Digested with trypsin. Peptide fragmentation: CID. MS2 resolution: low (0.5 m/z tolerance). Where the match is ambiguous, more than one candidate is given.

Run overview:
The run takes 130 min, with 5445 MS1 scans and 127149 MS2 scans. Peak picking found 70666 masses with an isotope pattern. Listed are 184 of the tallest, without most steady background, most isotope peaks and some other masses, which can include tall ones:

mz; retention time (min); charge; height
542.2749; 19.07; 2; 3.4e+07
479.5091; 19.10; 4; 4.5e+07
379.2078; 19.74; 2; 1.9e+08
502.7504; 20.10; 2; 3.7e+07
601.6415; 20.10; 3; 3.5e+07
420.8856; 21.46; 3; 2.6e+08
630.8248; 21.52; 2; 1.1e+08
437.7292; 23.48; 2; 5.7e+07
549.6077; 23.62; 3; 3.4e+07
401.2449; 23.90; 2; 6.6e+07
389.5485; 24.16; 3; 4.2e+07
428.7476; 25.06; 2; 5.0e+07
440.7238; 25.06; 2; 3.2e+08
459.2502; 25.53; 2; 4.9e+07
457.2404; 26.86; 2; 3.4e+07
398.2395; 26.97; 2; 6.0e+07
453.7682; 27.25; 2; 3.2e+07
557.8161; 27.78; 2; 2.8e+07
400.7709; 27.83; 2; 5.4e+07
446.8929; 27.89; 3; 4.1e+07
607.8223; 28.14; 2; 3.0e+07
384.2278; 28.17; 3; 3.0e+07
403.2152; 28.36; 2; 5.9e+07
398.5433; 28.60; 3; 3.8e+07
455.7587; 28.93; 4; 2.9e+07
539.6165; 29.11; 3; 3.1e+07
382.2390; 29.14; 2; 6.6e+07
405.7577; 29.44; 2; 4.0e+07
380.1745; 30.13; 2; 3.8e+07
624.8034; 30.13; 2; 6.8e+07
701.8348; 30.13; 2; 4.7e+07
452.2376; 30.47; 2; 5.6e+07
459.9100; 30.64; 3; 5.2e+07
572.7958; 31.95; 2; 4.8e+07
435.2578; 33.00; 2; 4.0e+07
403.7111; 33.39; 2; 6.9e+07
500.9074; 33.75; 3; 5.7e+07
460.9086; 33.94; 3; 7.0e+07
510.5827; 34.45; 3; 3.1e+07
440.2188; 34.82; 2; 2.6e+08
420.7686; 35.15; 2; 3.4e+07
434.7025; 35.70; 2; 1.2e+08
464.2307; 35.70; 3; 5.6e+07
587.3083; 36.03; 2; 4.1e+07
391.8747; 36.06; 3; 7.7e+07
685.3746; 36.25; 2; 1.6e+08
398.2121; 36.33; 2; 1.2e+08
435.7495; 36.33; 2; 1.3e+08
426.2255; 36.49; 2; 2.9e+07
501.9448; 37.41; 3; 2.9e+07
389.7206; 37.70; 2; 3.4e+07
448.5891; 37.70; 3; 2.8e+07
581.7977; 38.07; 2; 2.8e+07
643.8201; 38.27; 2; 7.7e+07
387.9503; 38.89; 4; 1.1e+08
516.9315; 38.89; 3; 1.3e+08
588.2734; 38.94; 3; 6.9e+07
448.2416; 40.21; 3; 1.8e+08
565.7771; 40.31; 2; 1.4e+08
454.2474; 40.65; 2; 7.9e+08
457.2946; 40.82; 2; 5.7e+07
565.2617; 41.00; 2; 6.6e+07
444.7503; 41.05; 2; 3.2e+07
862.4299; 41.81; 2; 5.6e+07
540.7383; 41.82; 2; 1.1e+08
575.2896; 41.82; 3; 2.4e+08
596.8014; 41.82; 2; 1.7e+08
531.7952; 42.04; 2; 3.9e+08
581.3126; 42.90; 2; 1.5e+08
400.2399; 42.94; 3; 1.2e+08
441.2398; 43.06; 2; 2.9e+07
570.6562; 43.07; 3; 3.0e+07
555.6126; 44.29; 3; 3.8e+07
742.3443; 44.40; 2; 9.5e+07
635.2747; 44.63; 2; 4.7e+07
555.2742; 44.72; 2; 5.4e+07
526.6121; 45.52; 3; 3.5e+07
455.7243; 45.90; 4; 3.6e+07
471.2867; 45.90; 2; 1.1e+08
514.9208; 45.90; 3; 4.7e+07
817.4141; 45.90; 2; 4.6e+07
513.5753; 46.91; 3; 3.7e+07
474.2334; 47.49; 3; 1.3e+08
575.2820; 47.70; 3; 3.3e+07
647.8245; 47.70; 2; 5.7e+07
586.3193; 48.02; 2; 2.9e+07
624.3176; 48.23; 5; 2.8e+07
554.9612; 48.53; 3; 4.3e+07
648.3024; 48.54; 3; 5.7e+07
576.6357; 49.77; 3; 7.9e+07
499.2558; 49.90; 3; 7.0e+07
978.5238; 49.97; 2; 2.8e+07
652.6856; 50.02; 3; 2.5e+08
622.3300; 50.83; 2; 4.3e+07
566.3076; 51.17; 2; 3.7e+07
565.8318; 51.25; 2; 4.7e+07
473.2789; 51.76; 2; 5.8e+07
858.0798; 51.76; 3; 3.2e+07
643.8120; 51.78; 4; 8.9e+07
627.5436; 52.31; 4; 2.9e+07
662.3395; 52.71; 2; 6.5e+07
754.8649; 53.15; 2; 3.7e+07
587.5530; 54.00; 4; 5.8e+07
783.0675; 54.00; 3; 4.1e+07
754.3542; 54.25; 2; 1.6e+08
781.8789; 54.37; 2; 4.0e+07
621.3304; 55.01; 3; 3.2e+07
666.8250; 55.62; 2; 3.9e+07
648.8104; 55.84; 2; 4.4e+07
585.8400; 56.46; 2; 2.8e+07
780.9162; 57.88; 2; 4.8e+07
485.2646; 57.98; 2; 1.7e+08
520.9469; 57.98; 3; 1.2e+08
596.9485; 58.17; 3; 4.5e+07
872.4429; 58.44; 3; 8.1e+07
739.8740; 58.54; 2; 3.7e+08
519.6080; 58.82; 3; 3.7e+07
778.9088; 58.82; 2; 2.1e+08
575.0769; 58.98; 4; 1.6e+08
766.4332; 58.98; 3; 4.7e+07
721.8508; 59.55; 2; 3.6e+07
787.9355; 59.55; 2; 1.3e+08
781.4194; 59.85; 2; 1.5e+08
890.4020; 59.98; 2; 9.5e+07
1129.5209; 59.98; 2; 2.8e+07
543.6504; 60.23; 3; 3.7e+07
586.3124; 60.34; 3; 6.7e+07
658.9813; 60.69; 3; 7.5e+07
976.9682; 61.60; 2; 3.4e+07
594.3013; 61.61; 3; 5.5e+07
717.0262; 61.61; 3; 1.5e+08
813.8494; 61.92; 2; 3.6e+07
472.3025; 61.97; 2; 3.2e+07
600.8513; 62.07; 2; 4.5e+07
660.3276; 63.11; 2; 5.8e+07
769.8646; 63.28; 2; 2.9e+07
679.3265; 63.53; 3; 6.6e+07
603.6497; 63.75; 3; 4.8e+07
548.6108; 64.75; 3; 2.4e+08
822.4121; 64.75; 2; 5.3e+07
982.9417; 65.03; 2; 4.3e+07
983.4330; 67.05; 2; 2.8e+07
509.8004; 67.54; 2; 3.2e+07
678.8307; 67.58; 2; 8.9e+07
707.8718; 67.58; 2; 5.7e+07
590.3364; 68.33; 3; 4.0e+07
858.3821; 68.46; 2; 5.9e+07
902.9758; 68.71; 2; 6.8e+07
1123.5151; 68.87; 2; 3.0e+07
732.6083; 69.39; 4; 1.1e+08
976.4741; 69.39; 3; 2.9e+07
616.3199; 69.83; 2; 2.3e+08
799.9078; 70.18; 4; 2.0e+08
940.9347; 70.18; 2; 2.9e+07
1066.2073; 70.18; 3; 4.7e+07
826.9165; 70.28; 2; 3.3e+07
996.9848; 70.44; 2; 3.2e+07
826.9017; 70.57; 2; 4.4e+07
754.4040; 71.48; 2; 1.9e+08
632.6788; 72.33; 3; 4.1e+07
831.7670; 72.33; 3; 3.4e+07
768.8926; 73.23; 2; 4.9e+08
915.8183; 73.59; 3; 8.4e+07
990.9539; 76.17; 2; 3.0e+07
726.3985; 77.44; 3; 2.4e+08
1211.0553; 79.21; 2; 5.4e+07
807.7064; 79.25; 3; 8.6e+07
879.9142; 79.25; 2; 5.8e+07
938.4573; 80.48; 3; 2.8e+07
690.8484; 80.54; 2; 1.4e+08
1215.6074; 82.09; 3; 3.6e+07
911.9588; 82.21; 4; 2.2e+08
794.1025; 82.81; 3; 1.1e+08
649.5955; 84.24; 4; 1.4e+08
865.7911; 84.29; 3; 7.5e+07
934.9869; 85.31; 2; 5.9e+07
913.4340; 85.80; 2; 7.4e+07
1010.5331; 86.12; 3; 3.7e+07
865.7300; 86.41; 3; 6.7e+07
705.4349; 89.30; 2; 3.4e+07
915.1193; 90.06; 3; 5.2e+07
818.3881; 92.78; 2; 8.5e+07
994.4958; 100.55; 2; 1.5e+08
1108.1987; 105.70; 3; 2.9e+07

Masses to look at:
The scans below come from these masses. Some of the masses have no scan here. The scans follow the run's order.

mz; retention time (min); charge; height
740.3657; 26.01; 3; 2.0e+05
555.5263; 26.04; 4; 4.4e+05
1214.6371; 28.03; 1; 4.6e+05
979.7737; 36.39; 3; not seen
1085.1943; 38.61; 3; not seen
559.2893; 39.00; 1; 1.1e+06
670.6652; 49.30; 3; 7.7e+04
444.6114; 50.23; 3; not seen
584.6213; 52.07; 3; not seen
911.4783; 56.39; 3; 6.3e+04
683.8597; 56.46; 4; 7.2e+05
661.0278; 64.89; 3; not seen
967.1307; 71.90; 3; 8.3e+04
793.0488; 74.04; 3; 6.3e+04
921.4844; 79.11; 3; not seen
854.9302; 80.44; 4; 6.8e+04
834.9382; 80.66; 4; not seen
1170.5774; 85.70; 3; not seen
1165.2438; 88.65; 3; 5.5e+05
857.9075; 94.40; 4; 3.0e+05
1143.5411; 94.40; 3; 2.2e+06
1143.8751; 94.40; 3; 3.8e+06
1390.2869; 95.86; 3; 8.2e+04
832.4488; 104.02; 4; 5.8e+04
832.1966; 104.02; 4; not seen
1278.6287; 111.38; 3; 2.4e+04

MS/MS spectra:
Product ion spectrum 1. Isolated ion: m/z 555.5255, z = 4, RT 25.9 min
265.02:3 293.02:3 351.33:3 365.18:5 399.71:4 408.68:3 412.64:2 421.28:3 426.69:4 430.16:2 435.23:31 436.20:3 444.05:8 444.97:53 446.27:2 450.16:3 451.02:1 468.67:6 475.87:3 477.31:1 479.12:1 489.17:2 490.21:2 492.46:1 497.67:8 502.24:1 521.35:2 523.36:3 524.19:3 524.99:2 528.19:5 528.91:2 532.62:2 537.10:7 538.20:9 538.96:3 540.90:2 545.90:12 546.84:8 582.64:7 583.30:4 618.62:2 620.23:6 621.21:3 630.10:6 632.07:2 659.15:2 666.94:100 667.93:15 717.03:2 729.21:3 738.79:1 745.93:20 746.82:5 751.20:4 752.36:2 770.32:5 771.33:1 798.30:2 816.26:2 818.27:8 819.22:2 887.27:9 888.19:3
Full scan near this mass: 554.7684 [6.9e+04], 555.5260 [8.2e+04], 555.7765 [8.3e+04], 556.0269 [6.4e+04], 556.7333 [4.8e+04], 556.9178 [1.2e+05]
Labelled peaks: {"y12++": 666.94, "y12+++": 444.97, "y14++": 745.93, "b8": 887.27, "b8++": 444.05, "b8-H2O++": 435.23, "b8 M+1": 888.19}
Ranking:
- KEENEVSAPAPPPEEPNKEK (confidence 0.90)

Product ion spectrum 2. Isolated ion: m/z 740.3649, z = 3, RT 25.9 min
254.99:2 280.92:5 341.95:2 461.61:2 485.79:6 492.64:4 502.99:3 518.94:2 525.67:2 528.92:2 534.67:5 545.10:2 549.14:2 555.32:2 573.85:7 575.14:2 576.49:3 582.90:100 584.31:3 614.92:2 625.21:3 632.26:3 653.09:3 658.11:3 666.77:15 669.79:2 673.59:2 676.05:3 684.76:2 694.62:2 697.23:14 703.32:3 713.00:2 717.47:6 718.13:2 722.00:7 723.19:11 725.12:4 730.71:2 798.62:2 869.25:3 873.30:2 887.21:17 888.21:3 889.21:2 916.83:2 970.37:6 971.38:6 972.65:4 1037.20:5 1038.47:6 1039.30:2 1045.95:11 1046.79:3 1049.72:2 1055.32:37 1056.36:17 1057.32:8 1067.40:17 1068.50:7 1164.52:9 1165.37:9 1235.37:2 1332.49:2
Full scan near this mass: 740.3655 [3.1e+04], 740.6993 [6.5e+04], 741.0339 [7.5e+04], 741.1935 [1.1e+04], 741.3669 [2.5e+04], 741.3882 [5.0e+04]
Labelled peaks: {"y7": 873.30, "y8": 970.37, "y8++": 485.79, "y9": 1067.40, "y10": 1164.52, "y10++": 582.90, "y11": 1235.37, "y12": 1332.49, "y12++": 666.77, "y19++": 1045.95, "b8": 887.21, "b9++": 492.64, "b10": 1055.32, "b12++": 625.21, "b8-H2O": 869.25, "b8 M+1": 888.21, "b10 M+1": 1056.36, "y9 M+1": 1068.50}
Ranking:
- KEENEVSAPAPPPEEPNKEK (confidence 0.99)

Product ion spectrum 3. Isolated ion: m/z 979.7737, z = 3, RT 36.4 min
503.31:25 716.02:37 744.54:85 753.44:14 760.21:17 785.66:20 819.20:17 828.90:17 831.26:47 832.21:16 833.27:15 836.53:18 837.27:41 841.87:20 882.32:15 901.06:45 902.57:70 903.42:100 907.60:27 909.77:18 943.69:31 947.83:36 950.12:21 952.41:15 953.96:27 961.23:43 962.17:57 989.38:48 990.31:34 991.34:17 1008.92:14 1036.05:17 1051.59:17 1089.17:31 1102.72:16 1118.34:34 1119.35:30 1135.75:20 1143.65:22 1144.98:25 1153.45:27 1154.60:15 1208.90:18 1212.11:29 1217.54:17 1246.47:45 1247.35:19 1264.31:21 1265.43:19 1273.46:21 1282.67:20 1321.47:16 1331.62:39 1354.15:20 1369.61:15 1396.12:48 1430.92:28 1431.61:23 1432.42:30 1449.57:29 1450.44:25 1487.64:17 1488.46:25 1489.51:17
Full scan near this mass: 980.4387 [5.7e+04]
Labelled peaks: {"y5": 503.31, "y7": 760.21, "y8": 831.26, "y9": 902.57, "y10": 989.38, "y11": 1118.34, "y12": 1246.47, "y14++": 716.02, "y15": 1487.64, "y15++": 744.54, "y18++": 901.06, "y23++": 1143.65, "y24++": 1212.11, "b11": 1264.31, "b12": 1321.47, "b13": 1449.57, "b17++": 909.77, "b21++": 1089.17, "b22++": 1153.45, "b23++": 1217.54, "b7-NH3": 819.20, "b13-NH3": 1432.42, "b19-H2O++": 1008.92, "y8 M+1": 832.21, "y10 M+1": 990.31, "y11 M+1": 1119.35, "y12 M+1": 1247.35, "b11 M+1": 1265.43, "b13 M+1": 1450.44}
Ranking:
- ETPWHGQGQDQGQGPSQESAAEQGAVEK isolated at M+1 (confidence 0.90)

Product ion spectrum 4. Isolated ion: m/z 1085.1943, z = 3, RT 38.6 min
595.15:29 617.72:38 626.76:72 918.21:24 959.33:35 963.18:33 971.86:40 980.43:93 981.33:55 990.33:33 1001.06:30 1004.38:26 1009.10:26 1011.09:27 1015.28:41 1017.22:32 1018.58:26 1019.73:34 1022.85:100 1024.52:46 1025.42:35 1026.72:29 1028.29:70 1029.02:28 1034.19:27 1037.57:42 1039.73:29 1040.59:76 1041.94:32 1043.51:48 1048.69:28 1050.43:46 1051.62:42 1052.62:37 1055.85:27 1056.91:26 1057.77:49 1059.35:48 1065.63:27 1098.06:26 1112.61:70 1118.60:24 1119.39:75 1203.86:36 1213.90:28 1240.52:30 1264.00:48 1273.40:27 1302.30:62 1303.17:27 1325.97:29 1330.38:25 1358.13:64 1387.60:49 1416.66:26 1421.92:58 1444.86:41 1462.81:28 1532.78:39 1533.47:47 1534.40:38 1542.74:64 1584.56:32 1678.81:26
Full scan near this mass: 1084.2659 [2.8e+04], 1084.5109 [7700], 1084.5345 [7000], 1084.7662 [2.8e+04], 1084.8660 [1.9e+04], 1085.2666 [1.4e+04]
Labelled peaks: {"y8": 959.33, "y10": 1203.86, "y23++": 1302.30, "y27++": 1533.47, "y27+++": 1022.85, "b13": 1416.66, "b18++": 990.33, "y19-H2O++": 1098.06, "b20-H2O++": 1065.63}
Ranking:
- TSFEEGTGECEVFSKNHPAPFSKVITFHK (confidence 0.70)
- something unlisted (confidence 0.30)

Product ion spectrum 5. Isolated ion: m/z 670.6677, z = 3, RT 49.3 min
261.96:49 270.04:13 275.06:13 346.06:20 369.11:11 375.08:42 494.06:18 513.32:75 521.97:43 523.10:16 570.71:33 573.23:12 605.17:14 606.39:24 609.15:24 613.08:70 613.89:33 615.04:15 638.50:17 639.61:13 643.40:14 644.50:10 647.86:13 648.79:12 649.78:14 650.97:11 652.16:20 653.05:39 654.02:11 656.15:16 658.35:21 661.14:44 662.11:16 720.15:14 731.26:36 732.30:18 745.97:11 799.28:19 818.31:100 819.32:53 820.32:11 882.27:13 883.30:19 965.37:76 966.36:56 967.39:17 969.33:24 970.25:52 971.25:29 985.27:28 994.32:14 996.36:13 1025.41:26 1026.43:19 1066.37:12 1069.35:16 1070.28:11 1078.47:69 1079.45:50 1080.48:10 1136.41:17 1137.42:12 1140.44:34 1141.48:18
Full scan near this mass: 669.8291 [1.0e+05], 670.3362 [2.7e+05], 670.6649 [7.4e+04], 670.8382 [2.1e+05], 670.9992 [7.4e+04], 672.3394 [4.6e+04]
Labelled peaks: {"b10": 969.33, "b14++": 656.15, "b15++": 720.15, "y13++ or b13++": 606.39, "b8 or y8": 799.28}
Ranking:
- RGGEERGGGLGQGVQGDAGPR (confidence 0.40)
- VSAENAAGVGEPSPATVYYK (confidence 0.10)
- something unlisted (confidence 0.50)
Different peptides fit this precursor.

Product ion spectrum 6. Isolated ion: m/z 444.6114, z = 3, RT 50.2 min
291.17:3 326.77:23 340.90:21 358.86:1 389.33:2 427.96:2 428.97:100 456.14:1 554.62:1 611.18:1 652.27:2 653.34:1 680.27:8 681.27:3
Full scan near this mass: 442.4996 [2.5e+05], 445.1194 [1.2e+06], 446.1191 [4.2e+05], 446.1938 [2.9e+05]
Labelled peaks: {"y6": 652.27, "y6++": 326.77, "b5++": 291.17, "b6": 680.27, "b6++": 340.90, "y6 M+1": 653.34, "b6 M+1": 681.27}
Ranking:
- REVVPVPVALPR (confidence 0.90)

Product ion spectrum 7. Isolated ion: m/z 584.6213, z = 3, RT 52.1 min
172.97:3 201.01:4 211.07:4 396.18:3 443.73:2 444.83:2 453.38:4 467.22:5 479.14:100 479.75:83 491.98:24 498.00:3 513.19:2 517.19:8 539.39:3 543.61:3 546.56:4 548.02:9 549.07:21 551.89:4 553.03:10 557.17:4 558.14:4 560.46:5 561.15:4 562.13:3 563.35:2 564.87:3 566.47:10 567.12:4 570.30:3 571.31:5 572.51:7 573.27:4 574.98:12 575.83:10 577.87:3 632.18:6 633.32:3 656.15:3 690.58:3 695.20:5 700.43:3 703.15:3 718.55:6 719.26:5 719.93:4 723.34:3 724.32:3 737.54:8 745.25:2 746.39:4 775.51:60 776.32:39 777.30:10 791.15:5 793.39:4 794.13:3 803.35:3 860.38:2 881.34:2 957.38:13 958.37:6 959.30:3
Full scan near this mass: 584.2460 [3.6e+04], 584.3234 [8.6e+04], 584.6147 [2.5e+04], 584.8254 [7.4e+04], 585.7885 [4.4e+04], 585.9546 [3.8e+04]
Labelled peaks: -
Ranking: unidentified

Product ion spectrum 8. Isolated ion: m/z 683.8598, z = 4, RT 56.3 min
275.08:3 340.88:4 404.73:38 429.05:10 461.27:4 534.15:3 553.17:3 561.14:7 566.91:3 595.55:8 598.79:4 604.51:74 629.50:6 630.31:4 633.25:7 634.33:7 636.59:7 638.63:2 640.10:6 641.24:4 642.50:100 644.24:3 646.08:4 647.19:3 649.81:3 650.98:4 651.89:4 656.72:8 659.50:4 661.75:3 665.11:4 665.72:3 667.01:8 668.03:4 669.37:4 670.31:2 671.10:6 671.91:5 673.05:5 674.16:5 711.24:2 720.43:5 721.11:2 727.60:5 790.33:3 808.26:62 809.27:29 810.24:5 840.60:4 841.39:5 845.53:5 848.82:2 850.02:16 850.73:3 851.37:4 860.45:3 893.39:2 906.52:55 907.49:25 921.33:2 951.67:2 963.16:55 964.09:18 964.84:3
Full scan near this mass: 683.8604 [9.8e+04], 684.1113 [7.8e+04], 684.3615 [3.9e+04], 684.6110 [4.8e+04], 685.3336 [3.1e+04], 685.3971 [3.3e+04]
Labelled peaks: {"y2": 275.08, "y4": 553.17, "y6": 711.24, "y7": 808.26, "y7++": 404.73, "y8": 921.33, "b15++": 850.02, "b16++": 906.52, "b17++": 963.16, "b17+++": 642.50, "y7 M+1": 809.27}
Ranking:
- LVHQTILC[+57.0215]HQNPVTGLLPASYDQK (confidence 0.90)

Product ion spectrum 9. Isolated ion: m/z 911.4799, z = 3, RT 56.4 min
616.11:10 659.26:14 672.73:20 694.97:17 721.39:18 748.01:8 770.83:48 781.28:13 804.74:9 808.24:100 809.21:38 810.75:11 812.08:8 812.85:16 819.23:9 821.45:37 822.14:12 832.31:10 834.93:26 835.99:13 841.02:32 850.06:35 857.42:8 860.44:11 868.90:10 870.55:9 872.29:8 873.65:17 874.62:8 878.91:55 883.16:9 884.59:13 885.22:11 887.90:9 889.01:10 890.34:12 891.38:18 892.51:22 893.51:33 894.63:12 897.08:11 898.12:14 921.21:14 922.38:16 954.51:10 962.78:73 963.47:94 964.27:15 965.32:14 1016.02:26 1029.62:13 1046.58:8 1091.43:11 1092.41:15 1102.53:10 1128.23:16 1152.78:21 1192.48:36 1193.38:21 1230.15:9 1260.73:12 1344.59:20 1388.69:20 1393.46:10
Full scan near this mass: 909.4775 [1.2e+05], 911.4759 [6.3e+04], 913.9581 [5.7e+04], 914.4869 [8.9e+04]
The same neutral mass as scan 8, at another charge and at about the same time. The peaks in common include scan 8's b15++, b17++, y7 and y8.
Labelled peaks: {"y7": 808.24, "y8": 921.21, "y10": 1091.43, "y11": 1192.48, "y13": 1388.69, "y13++": 694.97, "y16++": 884.59, "y20++": 1128.23, "y22++": 1260.73, "b9": 1102.53, "b11": 1344.59, "b11++": 672.73, "b12++": 721.39, "b13++": 770.83, "b14++": 821.45, "b15++": 850.06, "b17++": 963.47, "y22+++ or b15-H2O++": 841.02, "y7 M+1": 809.21, "y11 M+1": 1193.38}
Ranking:
- LVHQTILC[+57.0215]HQNPVTGLLPASYDQK (confidence 0.99)

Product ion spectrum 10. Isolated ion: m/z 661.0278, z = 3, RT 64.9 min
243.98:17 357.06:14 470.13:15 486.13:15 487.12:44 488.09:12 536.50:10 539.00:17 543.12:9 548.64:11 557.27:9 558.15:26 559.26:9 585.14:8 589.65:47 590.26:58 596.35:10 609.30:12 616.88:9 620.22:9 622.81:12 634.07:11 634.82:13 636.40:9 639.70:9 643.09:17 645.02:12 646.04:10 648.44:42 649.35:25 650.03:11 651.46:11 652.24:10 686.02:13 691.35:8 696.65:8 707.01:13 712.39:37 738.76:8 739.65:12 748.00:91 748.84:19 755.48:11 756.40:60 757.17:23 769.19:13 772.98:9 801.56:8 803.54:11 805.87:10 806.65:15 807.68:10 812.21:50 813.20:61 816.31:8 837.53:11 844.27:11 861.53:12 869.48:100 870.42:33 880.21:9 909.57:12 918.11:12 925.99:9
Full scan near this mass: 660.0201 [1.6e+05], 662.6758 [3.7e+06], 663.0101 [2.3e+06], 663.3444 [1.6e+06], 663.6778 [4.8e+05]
Labelled peaks: {"y4": 487.12, "y5": 558.15, "y11++": 650.03, "y12++": 707.01, "y13++": 756.40, "y14++": 813.20, "y15++": 869.48, "b3": 357.06, "b4": 470.13, "b11++": 648.44, "b12++": 712.39, "b13++": 748.00, "b16++": 918.11, "b13-H2O++": 738.76, "y4 M+1": 488.09, "y5 M+1": 559.26}
Ranking:
- DQLIVNLLKEEQAPQN[+0.9840]K (confidence 0.65)
- DQLIVNLLKEEQAPQ[+0.9840]NK (confidence 0.30)
These differ only in where the modification sits.

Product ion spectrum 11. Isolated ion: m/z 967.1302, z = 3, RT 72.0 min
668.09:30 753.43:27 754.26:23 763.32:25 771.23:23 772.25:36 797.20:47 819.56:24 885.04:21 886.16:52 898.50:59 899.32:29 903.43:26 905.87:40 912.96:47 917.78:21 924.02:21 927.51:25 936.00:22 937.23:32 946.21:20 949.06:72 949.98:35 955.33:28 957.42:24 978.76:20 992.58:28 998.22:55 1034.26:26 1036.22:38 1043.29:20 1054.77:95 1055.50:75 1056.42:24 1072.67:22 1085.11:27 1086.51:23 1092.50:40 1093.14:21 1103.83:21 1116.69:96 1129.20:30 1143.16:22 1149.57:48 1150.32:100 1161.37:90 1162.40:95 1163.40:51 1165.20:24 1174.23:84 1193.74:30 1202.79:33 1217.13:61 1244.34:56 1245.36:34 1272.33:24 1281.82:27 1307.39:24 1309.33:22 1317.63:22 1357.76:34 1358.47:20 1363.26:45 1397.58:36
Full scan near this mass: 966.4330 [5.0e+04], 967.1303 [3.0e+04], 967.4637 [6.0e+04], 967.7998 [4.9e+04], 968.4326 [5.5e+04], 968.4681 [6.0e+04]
Labelled peaks: {"y6": 668.09, "y7": 797.20, "y8": 898.50, "y10": 1129.20, "y11": 1244.34, "y12": 1357.76, "b10": 1086.51, "b14++": 772.25, "b16++": 886.16, "b20++": 1116.69, "b21++": 1174.23, "b22++": 1202.79, "b24++": 1281.82, "b25++": 1363.26, "b15-H2O++": 819.56, "b18-H2O++": 992.58, "b21-H2O++": 1165.20, "y8 M+1": 899.32, "y11 M+1": 1245.36}
Ranking:
- IHYTNTSGVLTLEILDCQTEDGGTYR (confidence 0.99)

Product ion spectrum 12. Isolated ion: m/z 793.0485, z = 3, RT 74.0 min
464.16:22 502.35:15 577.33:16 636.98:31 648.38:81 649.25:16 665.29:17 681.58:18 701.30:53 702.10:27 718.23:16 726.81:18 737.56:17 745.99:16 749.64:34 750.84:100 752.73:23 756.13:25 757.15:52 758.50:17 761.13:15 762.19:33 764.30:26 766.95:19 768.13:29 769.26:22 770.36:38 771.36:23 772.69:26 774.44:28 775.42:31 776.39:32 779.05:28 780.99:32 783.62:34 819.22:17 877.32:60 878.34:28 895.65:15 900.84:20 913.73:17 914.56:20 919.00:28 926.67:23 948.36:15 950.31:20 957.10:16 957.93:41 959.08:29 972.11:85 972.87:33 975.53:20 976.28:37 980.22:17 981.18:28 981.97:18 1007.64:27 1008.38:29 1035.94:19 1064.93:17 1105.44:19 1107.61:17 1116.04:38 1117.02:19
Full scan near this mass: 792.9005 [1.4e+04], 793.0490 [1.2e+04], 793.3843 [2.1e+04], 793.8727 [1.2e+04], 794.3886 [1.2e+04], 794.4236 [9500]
Labelled peaks: {"y4": 464.16, "y5": 577.33, "y8": 877.32, "y9": 976.28, "y10": 1105.44, "b5": 648.38, "b10++": 636.98, "b11++": 701.30, "b12++": 750.84, "b15++": 900.84, "b16++": 957.93, "b19++": 1116.04, "b5 M+1": 649.25, "y8 M+1": 878.34}
Ranking:
- AYWQVHMDQLEVGNELTLCK (confidence 0.99)

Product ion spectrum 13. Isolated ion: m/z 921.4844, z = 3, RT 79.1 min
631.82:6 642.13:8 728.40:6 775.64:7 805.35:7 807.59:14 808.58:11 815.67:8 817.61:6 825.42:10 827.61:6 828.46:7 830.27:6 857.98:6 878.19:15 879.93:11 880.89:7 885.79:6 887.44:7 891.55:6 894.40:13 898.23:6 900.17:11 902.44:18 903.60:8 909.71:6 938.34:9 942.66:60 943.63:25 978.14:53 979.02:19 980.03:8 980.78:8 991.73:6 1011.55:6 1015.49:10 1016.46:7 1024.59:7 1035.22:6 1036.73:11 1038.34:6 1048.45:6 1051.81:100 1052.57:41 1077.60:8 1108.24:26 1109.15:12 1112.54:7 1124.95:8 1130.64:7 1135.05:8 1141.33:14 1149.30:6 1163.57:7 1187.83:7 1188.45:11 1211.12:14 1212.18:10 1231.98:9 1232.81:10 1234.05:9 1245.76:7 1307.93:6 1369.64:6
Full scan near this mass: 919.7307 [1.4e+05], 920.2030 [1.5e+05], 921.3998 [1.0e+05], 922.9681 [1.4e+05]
Labelled peaks: {"y17++": 894.40, "y18++": 942.66, "y19++": 978.14, "y20++": 1051.81, "y21++": 1108.24, "y22++": 1188.45, "y23++": 1231.98, "y8 or y23-H2O+++": 815.67}
Ranking:
- LGESC[+57.0215]IFAPANVTSEKEIQAALTLAK isolated at M+1 (confidence 0.80)
- something unlisted (confidence 0.20)

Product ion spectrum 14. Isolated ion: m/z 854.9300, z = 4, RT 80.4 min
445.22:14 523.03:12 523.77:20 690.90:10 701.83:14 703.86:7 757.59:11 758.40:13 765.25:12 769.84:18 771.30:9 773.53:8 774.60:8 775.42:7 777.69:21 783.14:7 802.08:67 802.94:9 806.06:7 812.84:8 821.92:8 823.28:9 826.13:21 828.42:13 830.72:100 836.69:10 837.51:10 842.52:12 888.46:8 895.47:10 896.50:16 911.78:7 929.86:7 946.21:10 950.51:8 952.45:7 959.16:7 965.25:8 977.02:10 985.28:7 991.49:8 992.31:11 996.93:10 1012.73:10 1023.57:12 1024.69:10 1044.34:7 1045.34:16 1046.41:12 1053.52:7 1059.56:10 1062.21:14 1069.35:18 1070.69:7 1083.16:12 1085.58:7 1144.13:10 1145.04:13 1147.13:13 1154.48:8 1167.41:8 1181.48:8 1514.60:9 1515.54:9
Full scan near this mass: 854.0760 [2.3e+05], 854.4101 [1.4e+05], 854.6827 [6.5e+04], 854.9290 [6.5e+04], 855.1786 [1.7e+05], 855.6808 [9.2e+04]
Labelled peaks: {"y5": 445.22, "y9": 888.46, "y18++": 946.21, "y19++": 996.93, "y20++": 1062.21, "y22++": 1147.13, "b7": 783.14, "b8": 896.50, "b11": 1181.48, "b28++": 1515.54, "y23-H2O+++": 802.08, "y28-H3PO4+++": 952.45, "y22+++ or b7-H2O": 765.25, "prec-H3PO4++++": 830.72}
Ranking:
- VIHDNFGIVEGLMTT[+79.9663]VHAITATQKTVDGPSGK (confidence 0.25)
- VIHDNFGIVEGLMT[+79.9663]TVHAITATQKTVDGPSGK (confidence 0.15)
- VIHDNFGIVEGLMTTVHAITAT[+79.9663]QKTVDGPSGK (confidence 0.10)
- VIHDNFGIVEGLMTTVHAIT[+79.9663]ATQKTVDGPSGK (confidence 0.10)
- something unlisted (confidence 0.40)
These differ only in where the modification sits.

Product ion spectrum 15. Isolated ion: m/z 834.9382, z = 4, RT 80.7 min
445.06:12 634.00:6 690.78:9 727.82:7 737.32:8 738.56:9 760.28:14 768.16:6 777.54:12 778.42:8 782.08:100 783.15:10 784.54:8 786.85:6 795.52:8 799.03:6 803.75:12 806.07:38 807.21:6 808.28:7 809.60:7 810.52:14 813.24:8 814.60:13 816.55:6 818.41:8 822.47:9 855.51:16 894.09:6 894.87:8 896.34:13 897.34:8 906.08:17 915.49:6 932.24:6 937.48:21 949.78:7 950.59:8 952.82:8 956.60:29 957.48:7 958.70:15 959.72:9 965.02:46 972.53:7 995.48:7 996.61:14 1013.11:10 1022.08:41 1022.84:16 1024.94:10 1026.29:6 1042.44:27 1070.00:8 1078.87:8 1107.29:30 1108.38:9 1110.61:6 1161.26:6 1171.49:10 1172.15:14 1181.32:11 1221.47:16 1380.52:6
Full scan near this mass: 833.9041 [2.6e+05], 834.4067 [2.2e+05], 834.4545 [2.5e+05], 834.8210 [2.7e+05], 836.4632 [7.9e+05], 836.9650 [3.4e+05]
Labelled peaks: {"y5": 445.06, "y8": 760.28, "y15++": 737.32, "y16++": 806.07, "y18++": 906.08, "y19++": 956.60, "y20++": 1022.08, "y21++": 1078.87, "y22++": 1107.29, "y22+++": 738.56, "y24++": 1221.47, "y29+++": 996.61, "y30+++": 1042.44, "b8": 896.34, "b9": 995.48, "b11": 1181.32, "b19++": 1024.94, "b21++": 1110.61, "b22++": 1161.26, "b27+++": 965.02, "y20-H2O++": 1013.11, "y24+++ or b15++": 814.60, "y23++ or y12-NH3": 1171.49, "b8 M+1": 897.34}
Ranking:
- VIHDNFGIVEGLMTTVHAITATQKTVDGPSGK (confidence 0.99)

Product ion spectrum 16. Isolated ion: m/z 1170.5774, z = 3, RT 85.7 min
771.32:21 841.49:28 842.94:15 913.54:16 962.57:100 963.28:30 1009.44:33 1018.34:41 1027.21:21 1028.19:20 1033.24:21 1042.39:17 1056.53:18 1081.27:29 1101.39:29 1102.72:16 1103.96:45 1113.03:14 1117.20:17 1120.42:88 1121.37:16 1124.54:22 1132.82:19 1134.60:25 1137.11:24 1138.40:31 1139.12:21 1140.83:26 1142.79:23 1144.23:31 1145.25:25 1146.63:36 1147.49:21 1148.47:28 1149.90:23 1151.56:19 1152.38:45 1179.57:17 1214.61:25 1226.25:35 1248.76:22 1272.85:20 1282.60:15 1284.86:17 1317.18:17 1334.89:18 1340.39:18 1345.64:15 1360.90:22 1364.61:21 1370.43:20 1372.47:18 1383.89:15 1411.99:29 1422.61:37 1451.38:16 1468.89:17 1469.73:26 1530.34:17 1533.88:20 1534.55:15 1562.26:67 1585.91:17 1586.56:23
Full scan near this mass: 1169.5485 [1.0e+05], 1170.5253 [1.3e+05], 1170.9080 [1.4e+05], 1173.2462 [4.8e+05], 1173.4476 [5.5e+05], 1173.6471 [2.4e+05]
Labelled peaks: -
Ranking: not identified

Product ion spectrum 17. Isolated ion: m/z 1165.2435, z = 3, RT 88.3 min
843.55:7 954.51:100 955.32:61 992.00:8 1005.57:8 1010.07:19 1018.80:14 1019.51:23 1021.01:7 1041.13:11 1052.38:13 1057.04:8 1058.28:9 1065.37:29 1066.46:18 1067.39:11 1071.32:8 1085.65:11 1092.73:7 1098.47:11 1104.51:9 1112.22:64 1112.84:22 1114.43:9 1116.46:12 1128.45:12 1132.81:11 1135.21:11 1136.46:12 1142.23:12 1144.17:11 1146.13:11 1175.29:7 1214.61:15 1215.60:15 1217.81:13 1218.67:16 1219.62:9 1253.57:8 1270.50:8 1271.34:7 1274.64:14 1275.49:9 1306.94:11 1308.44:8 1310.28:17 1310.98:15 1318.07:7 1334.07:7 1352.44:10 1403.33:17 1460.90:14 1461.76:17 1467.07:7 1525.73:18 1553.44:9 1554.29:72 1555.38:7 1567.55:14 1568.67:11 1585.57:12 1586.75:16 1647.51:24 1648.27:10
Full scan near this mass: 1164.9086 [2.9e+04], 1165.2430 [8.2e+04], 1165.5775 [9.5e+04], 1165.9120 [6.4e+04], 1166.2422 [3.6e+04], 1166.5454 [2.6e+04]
Labelled peaks: {"y9": 1065.37, "y12": 1308.44, "y14": 1586.75, "y18++": 1019.51, "y19++": 1112.22, "y21++": 1218.67, "y23++": 1310.98, "y26++": 1525.73, "y27++": 1554.29, "y29++": 1647.51, "b12": 1270.50, "b17++": 954.51, "y9 M+1": 1066.46, "b12 M+1": 1271.34}
Ranking:
- VTSVGEDWAILVWEPPKYDGGQ[+0.9840]PVTGYLMER (confidence 0.20)
- VTSVGEDWAILVWEPPKYDGGQPVTGYLMER isolated at M+1 (confidence 0.15)
- something unlisted (confidence 0.65)

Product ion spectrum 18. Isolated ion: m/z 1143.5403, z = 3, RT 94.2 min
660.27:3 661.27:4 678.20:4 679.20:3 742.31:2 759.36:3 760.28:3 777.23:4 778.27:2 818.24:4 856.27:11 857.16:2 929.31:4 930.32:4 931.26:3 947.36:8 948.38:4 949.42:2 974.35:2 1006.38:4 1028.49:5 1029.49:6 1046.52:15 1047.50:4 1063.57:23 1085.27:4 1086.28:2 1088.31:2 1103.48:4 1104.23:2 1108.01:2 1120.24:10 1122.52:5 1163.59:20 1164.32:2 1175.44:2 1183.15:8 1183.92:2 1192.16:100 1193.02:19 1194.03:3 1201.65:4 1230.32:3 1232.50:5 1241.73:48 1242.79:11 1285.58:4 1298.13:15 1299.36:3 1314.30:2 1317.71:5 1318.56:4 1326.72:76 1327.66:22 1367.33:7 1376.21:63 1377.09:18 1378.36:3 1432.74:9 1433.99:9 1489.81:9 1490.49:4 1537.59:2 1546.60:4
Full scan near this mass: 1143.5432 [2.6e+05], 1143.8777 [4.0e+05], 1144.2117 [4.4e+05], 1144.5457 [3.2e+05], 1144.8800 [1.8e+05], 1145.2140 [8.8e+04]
Labelled peaks: {"y8": 856.27, "y11": 1201.65, "y19++": 1063.57, "y20++": 1120.24, "y21++": 1163.59, "y22++": 1192.16, "y23++": 1241.73, "y24++": 1298.13, "y25++": 1326.72, "y26++": 1376.21, "y27++": 1432.74, "y28++": 1489.81, "b6": 678.20, "b7": 777.23, "b9": 947.36, "b10": 1046.52, "b11": 1103.48, "b6-H2O": 660.27, "b7-H2O": 759.36, "b7-NH3": 760.28, "b10-H2O": 1028.49, "b13-H2O": 1285.58, "b7 M+1": 778.27, "y8 M+1": 857.16, "b9 M+1": 948.38, "b10 M+1": 1047.50}
Ranking:
- SSYLNIVGLVGSIDNDFC[+57.0215]GTDMTIGTDSALHR (confidence 0.90)

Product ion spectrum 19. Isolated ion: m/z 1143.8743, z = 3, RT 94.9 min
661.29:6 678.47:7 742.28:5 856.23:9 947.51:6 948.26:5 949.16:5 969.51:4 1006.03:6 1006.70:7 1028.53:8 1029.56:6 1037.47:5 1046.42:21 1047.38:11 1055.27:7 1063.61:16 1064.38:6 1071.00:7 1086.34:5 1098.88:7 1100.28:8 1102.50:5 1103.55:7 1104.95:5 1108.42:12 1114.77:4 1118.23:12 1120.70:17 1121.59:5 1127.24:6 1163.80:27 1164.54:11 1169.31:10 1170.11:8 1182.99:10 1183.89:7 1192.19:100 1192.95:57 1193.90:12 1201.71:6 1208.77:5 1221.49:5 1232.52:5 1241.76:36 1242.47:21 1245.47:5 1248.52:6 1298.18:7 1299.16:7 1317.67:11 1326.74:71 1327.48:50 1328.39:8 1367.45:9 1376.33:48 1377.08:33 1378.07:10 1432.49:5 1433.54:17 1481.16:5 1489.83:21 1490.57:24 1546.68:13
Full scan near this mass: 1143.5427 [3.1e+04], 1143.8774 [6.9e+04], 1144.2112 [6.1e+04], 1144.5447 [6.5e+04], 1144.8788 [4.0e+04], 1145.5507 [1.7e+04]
Labelled peaks: {"y8": 856.23, "y9": 969.51, "y11": 1201.71, "y17++": 949.16, "y18++": 1006.03, "y19++": 1063.61, "y21++": 1163.80, "y22++": 1192.19, "y23++": 1241.76, "y24++": 1298.18, "y25++": 1326.74, "y26++": 1376.33, "y28++": 1489.83, "y29++": 1546.68, "b6": 678.47, "b9": 947.51, "b10": 1046.42, "b11": 1103.55, "y22-H2O++": 1182.99, "y25-H2O++": 1317.67, "b6-NH3": 661.29, "b10-H2O": 1028.53, "b10 M+1": 1047.38}
Ranking:
- SSYLNIVGLVGSIDNDFC[+57.0215]GTDMTIGTDSALHR isolated at M+1 (confidence 0.90)

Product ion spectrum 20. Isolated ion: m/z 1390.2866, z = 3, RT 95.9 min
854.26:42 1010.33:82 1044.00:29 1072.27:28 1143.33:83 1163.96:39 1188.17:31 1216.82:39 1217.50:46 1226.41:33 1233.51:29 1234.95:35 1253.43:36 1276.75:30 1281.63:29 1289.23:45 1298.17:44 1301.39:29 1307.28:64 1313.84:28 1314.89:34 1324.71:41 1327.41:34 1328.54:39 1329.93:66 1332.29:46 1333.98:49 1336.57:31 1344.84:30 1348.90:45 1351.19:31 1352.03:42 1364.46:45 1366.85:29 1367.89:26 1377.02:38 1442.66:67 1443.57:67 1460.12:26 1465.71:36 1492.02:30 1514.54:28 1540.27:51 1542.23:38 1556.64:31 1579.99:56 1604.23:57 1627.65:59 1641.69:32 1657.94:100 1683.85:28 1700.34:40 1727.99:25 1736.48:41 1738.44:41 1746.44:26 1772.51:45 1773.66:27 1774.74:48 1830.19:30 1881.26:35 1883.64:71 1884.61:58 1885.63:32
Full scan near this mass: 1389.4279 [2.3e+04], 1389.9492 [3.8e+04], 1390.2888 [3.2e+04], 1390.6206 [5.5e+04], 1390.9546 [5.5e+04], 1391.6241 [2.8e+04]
Labelled peaks: {"y7": 854.26, "y9": 1010.33, "y11": 1226.41, "y12": 1327.41, "y13": 1442.66, "y16": 1773.66, "y19++": 1044.00, "y21++": 1143.33, "y22++": 1216.82, "y24++": 1314.89, "b14": 1736.48, "b15": 1883.64, "b22++": 1307.28, "b29++": 1657.94, "b31++": 1772.51, "b32++": 1830.19, "b10-H2O": 1233.51, "y13 M+1": 1443.57, "b15 M+1": 1884.61}
Ranking:
- DKC[+57.0215]PC[+57.0215]C[+57.0215]YGPLEC[+57.0215]PVFPTELAFALDTSEGVTQDTFSR isolated at M+1 (confidence 0.40)
- something unlisted (confidence 0.60)

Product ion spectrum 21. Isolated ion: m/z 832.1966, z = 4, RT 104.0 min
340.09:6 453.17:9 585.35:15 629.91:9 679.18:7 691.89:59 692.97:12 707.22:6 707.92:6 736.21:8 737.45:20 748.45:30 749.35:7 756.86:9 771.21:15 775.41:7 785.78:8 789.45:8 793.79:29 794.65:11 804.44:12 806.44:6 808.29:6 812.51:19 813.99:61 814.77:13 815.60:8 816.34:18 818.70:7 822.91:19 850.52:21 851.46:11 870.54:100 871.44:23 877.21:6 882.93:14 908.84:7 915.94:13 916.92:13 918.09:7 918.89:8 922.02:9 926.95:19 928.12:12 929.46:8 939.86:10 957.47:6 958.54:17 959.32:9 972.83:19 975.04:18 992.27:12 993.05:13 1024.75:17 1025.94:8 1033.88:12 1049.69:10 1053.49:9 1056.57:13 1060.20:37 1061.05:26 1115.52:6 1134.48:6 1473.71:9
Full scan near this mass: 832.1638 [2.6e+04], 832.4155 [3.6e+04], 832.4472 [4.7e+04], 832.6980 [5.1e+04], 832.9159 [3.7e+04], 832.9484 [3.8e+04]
Labelled peaks: {"y12++": 691.89, "y13++": 748.45, "y14++": 813.99, "y15++": 870.54, "y16++": 926.95, "y18++": 1049.69, "b3": 340.09, "b7": 812.51, "b10": 1115.52, "b13": 1473.71, "b15++": 850.52, "b16++": 915.94, "b17++": 972.83, "b4 or y8++": 453.17, "y25+++ or a9": 958.54}
Ranking:
- ILLLPYVSSELNMIIMLPDEHVELSTVEK (confidence 0.99)

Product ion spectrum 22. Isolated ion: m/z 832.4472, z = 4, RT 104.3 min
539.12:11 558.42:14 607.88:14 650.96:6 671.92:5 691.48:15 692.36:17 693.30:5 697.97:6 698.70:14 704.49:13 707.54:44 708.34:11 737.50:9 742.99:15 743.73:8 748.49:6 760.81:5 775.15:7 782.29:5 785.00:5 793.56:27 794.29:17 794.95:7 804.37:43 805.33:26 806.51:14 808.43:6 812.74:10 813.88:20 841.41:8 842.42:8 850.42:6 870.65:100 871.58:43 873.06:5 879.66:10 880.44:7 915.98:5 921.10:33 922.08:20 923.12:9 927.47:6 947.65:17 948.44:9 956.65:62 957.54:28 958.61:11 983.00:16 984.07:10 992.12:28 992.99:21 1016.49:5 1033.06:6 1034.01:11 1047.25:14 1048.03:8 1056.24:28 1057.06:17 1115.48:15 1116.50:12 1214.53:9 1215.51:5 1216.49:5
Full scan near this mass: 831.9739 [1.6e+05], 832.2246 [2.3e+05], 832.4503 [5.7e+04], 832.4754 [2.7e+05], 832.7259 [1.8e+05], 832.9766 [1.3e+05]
Labelled peaks: {"y13++": 748.49, "y14++": 813.88, "y15++": 870.65, "y21++": 1214.53, "y27+++": 1034.01, "b10": 1115.48, "b14++": 794.29, "b15++": 850.42, "b16++": 915.98, "b14-H2O++": 785.00, "b10 M+1": 1116.50}
Ranking:
- ILLLPYVSSELNMIIMLPDEHVELSTVEK isolated at M+1 (confidence 0.85)
- something unlisted (confidence 0.15)

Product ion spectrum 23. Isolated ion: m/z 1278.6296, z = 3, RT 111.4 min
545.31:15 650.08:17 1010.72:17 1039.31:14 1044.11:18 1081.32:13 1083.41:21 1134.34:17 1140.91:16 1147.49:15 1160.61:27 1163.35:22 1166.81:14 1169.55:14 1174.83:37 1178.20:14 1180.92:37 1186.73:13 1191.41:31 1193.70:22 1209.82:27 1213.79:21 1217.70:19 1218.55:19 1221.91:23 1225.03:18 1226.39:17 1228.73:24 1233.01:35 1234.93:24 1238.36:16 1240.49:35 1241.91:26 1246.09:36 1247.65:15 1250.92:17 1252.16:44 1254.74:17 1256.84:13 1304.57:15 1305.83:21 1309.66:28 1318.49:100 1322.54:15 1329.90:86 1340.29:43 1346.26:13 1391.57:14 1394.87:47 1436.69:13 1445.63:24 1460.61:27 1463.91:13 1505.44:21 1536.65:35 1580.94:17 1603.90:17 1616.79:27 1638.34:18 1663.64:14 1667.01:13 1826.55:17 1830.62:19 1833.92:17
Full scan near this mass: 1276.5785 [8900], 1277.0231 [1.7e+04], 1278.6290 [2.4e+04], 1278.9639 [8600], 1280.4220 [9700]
Labelled peaks: {"y5": 545.31, "y20++": 1083.41, "y28++": 1536.65, "b28++": 1580.94, "y22++ or b22++": 1221.91, "b13 or y13": 1391.57}
Ranking:
- GLMAIDC[+57.0215]PYTGIVNYQQVALSFAQDFQEAGGSILR isolated at M+1 (confidence 0.30)
- something unlisted (confidence 0.70)

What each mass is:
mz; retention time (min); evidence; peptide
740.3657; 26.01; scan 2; KEENEVSAPAPPPEEPNKEK
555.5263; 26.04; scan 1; KEENEVSAPAPPPEEPNKEK
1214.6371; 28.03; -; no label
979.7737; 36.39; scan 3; ETPWHGQGQDQGQGPSQESAAEQGAVEK isolated at M+1
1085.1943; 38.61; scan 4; TSFEEGTGECEVFSKNHPAPFSKVITFHK (uncertain)
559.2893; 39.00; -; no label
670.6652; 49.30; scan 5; RGGEERGGGLGQGVQGDAGPR (only a guess)
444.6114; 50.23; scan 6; REVVPVPVALPR
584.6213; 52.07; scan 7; no label
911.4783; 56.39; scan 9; LVHQTILC[+57.0215]HQNPVTGLLPASYDQK
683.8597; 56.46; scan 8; LVHQTILC[+57.0215]HQNPVTGLLPASYDQK
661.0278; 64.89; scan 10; DQLIVNLLKEEQAPQN[+0.9840]K (site uncertain)
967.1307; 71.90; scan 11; IHYTNTSGVLTLEILDCQTEDGGTYR
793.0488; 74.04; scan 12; AYWQVHMDQLEVGNELTLCK
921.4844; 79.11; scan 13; LGESC[+57.0215]IFAPANVTSEKEIQAALTLAK isolated at M+1 (uncertain)
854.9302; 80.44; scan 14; VIHDNFGIVEGLMTT[+79.9663]VHAITATQKTVDGPSGK (only a guess)
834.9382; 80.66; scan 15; VIHDNFGIVEGLMTTVHAITATQKTVDGPSGK
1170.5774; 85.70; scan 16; no label
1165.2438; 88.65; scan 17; VTSVGEDWAILVWEPPKYDGGQ[+0.9840]PVTGYLMER (only a guess)
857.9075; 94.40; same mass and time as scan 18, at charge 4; SSYLNIVGLVGSIDNDFC[+57.0215]GTDMTIGTDSALHR
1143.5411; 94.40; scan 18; SSYLNIVGLVGSIDNDFC[+57.0215]GTDMTIGTDSALHR
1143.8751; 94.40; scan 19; SSYLNIVGLVGSIDNDFC[+57.0215]GTDMTIGTDSALHR isolated at M+1
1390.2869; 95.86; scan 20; DKC[+57.0215]PC[+57.0215]C[+57.0215]YGPLEC[+57.0215]PVFPTELAFALDTSEGVTQDTFSR isolated at M+1 (only a guess)
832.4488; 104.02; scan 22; ILLLPYVSSELNMIIMLPDEHVELSTVEK isolated at M+1
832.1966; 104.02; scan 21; ILLLPYVSSELNMIIMLPDEHVELSTVEK
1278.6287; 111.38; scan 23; GLMAIDC[+57.0215]PYTGIVNYQQVALSFAQDFQEAGGSILR isolated at M+1 (only a guess)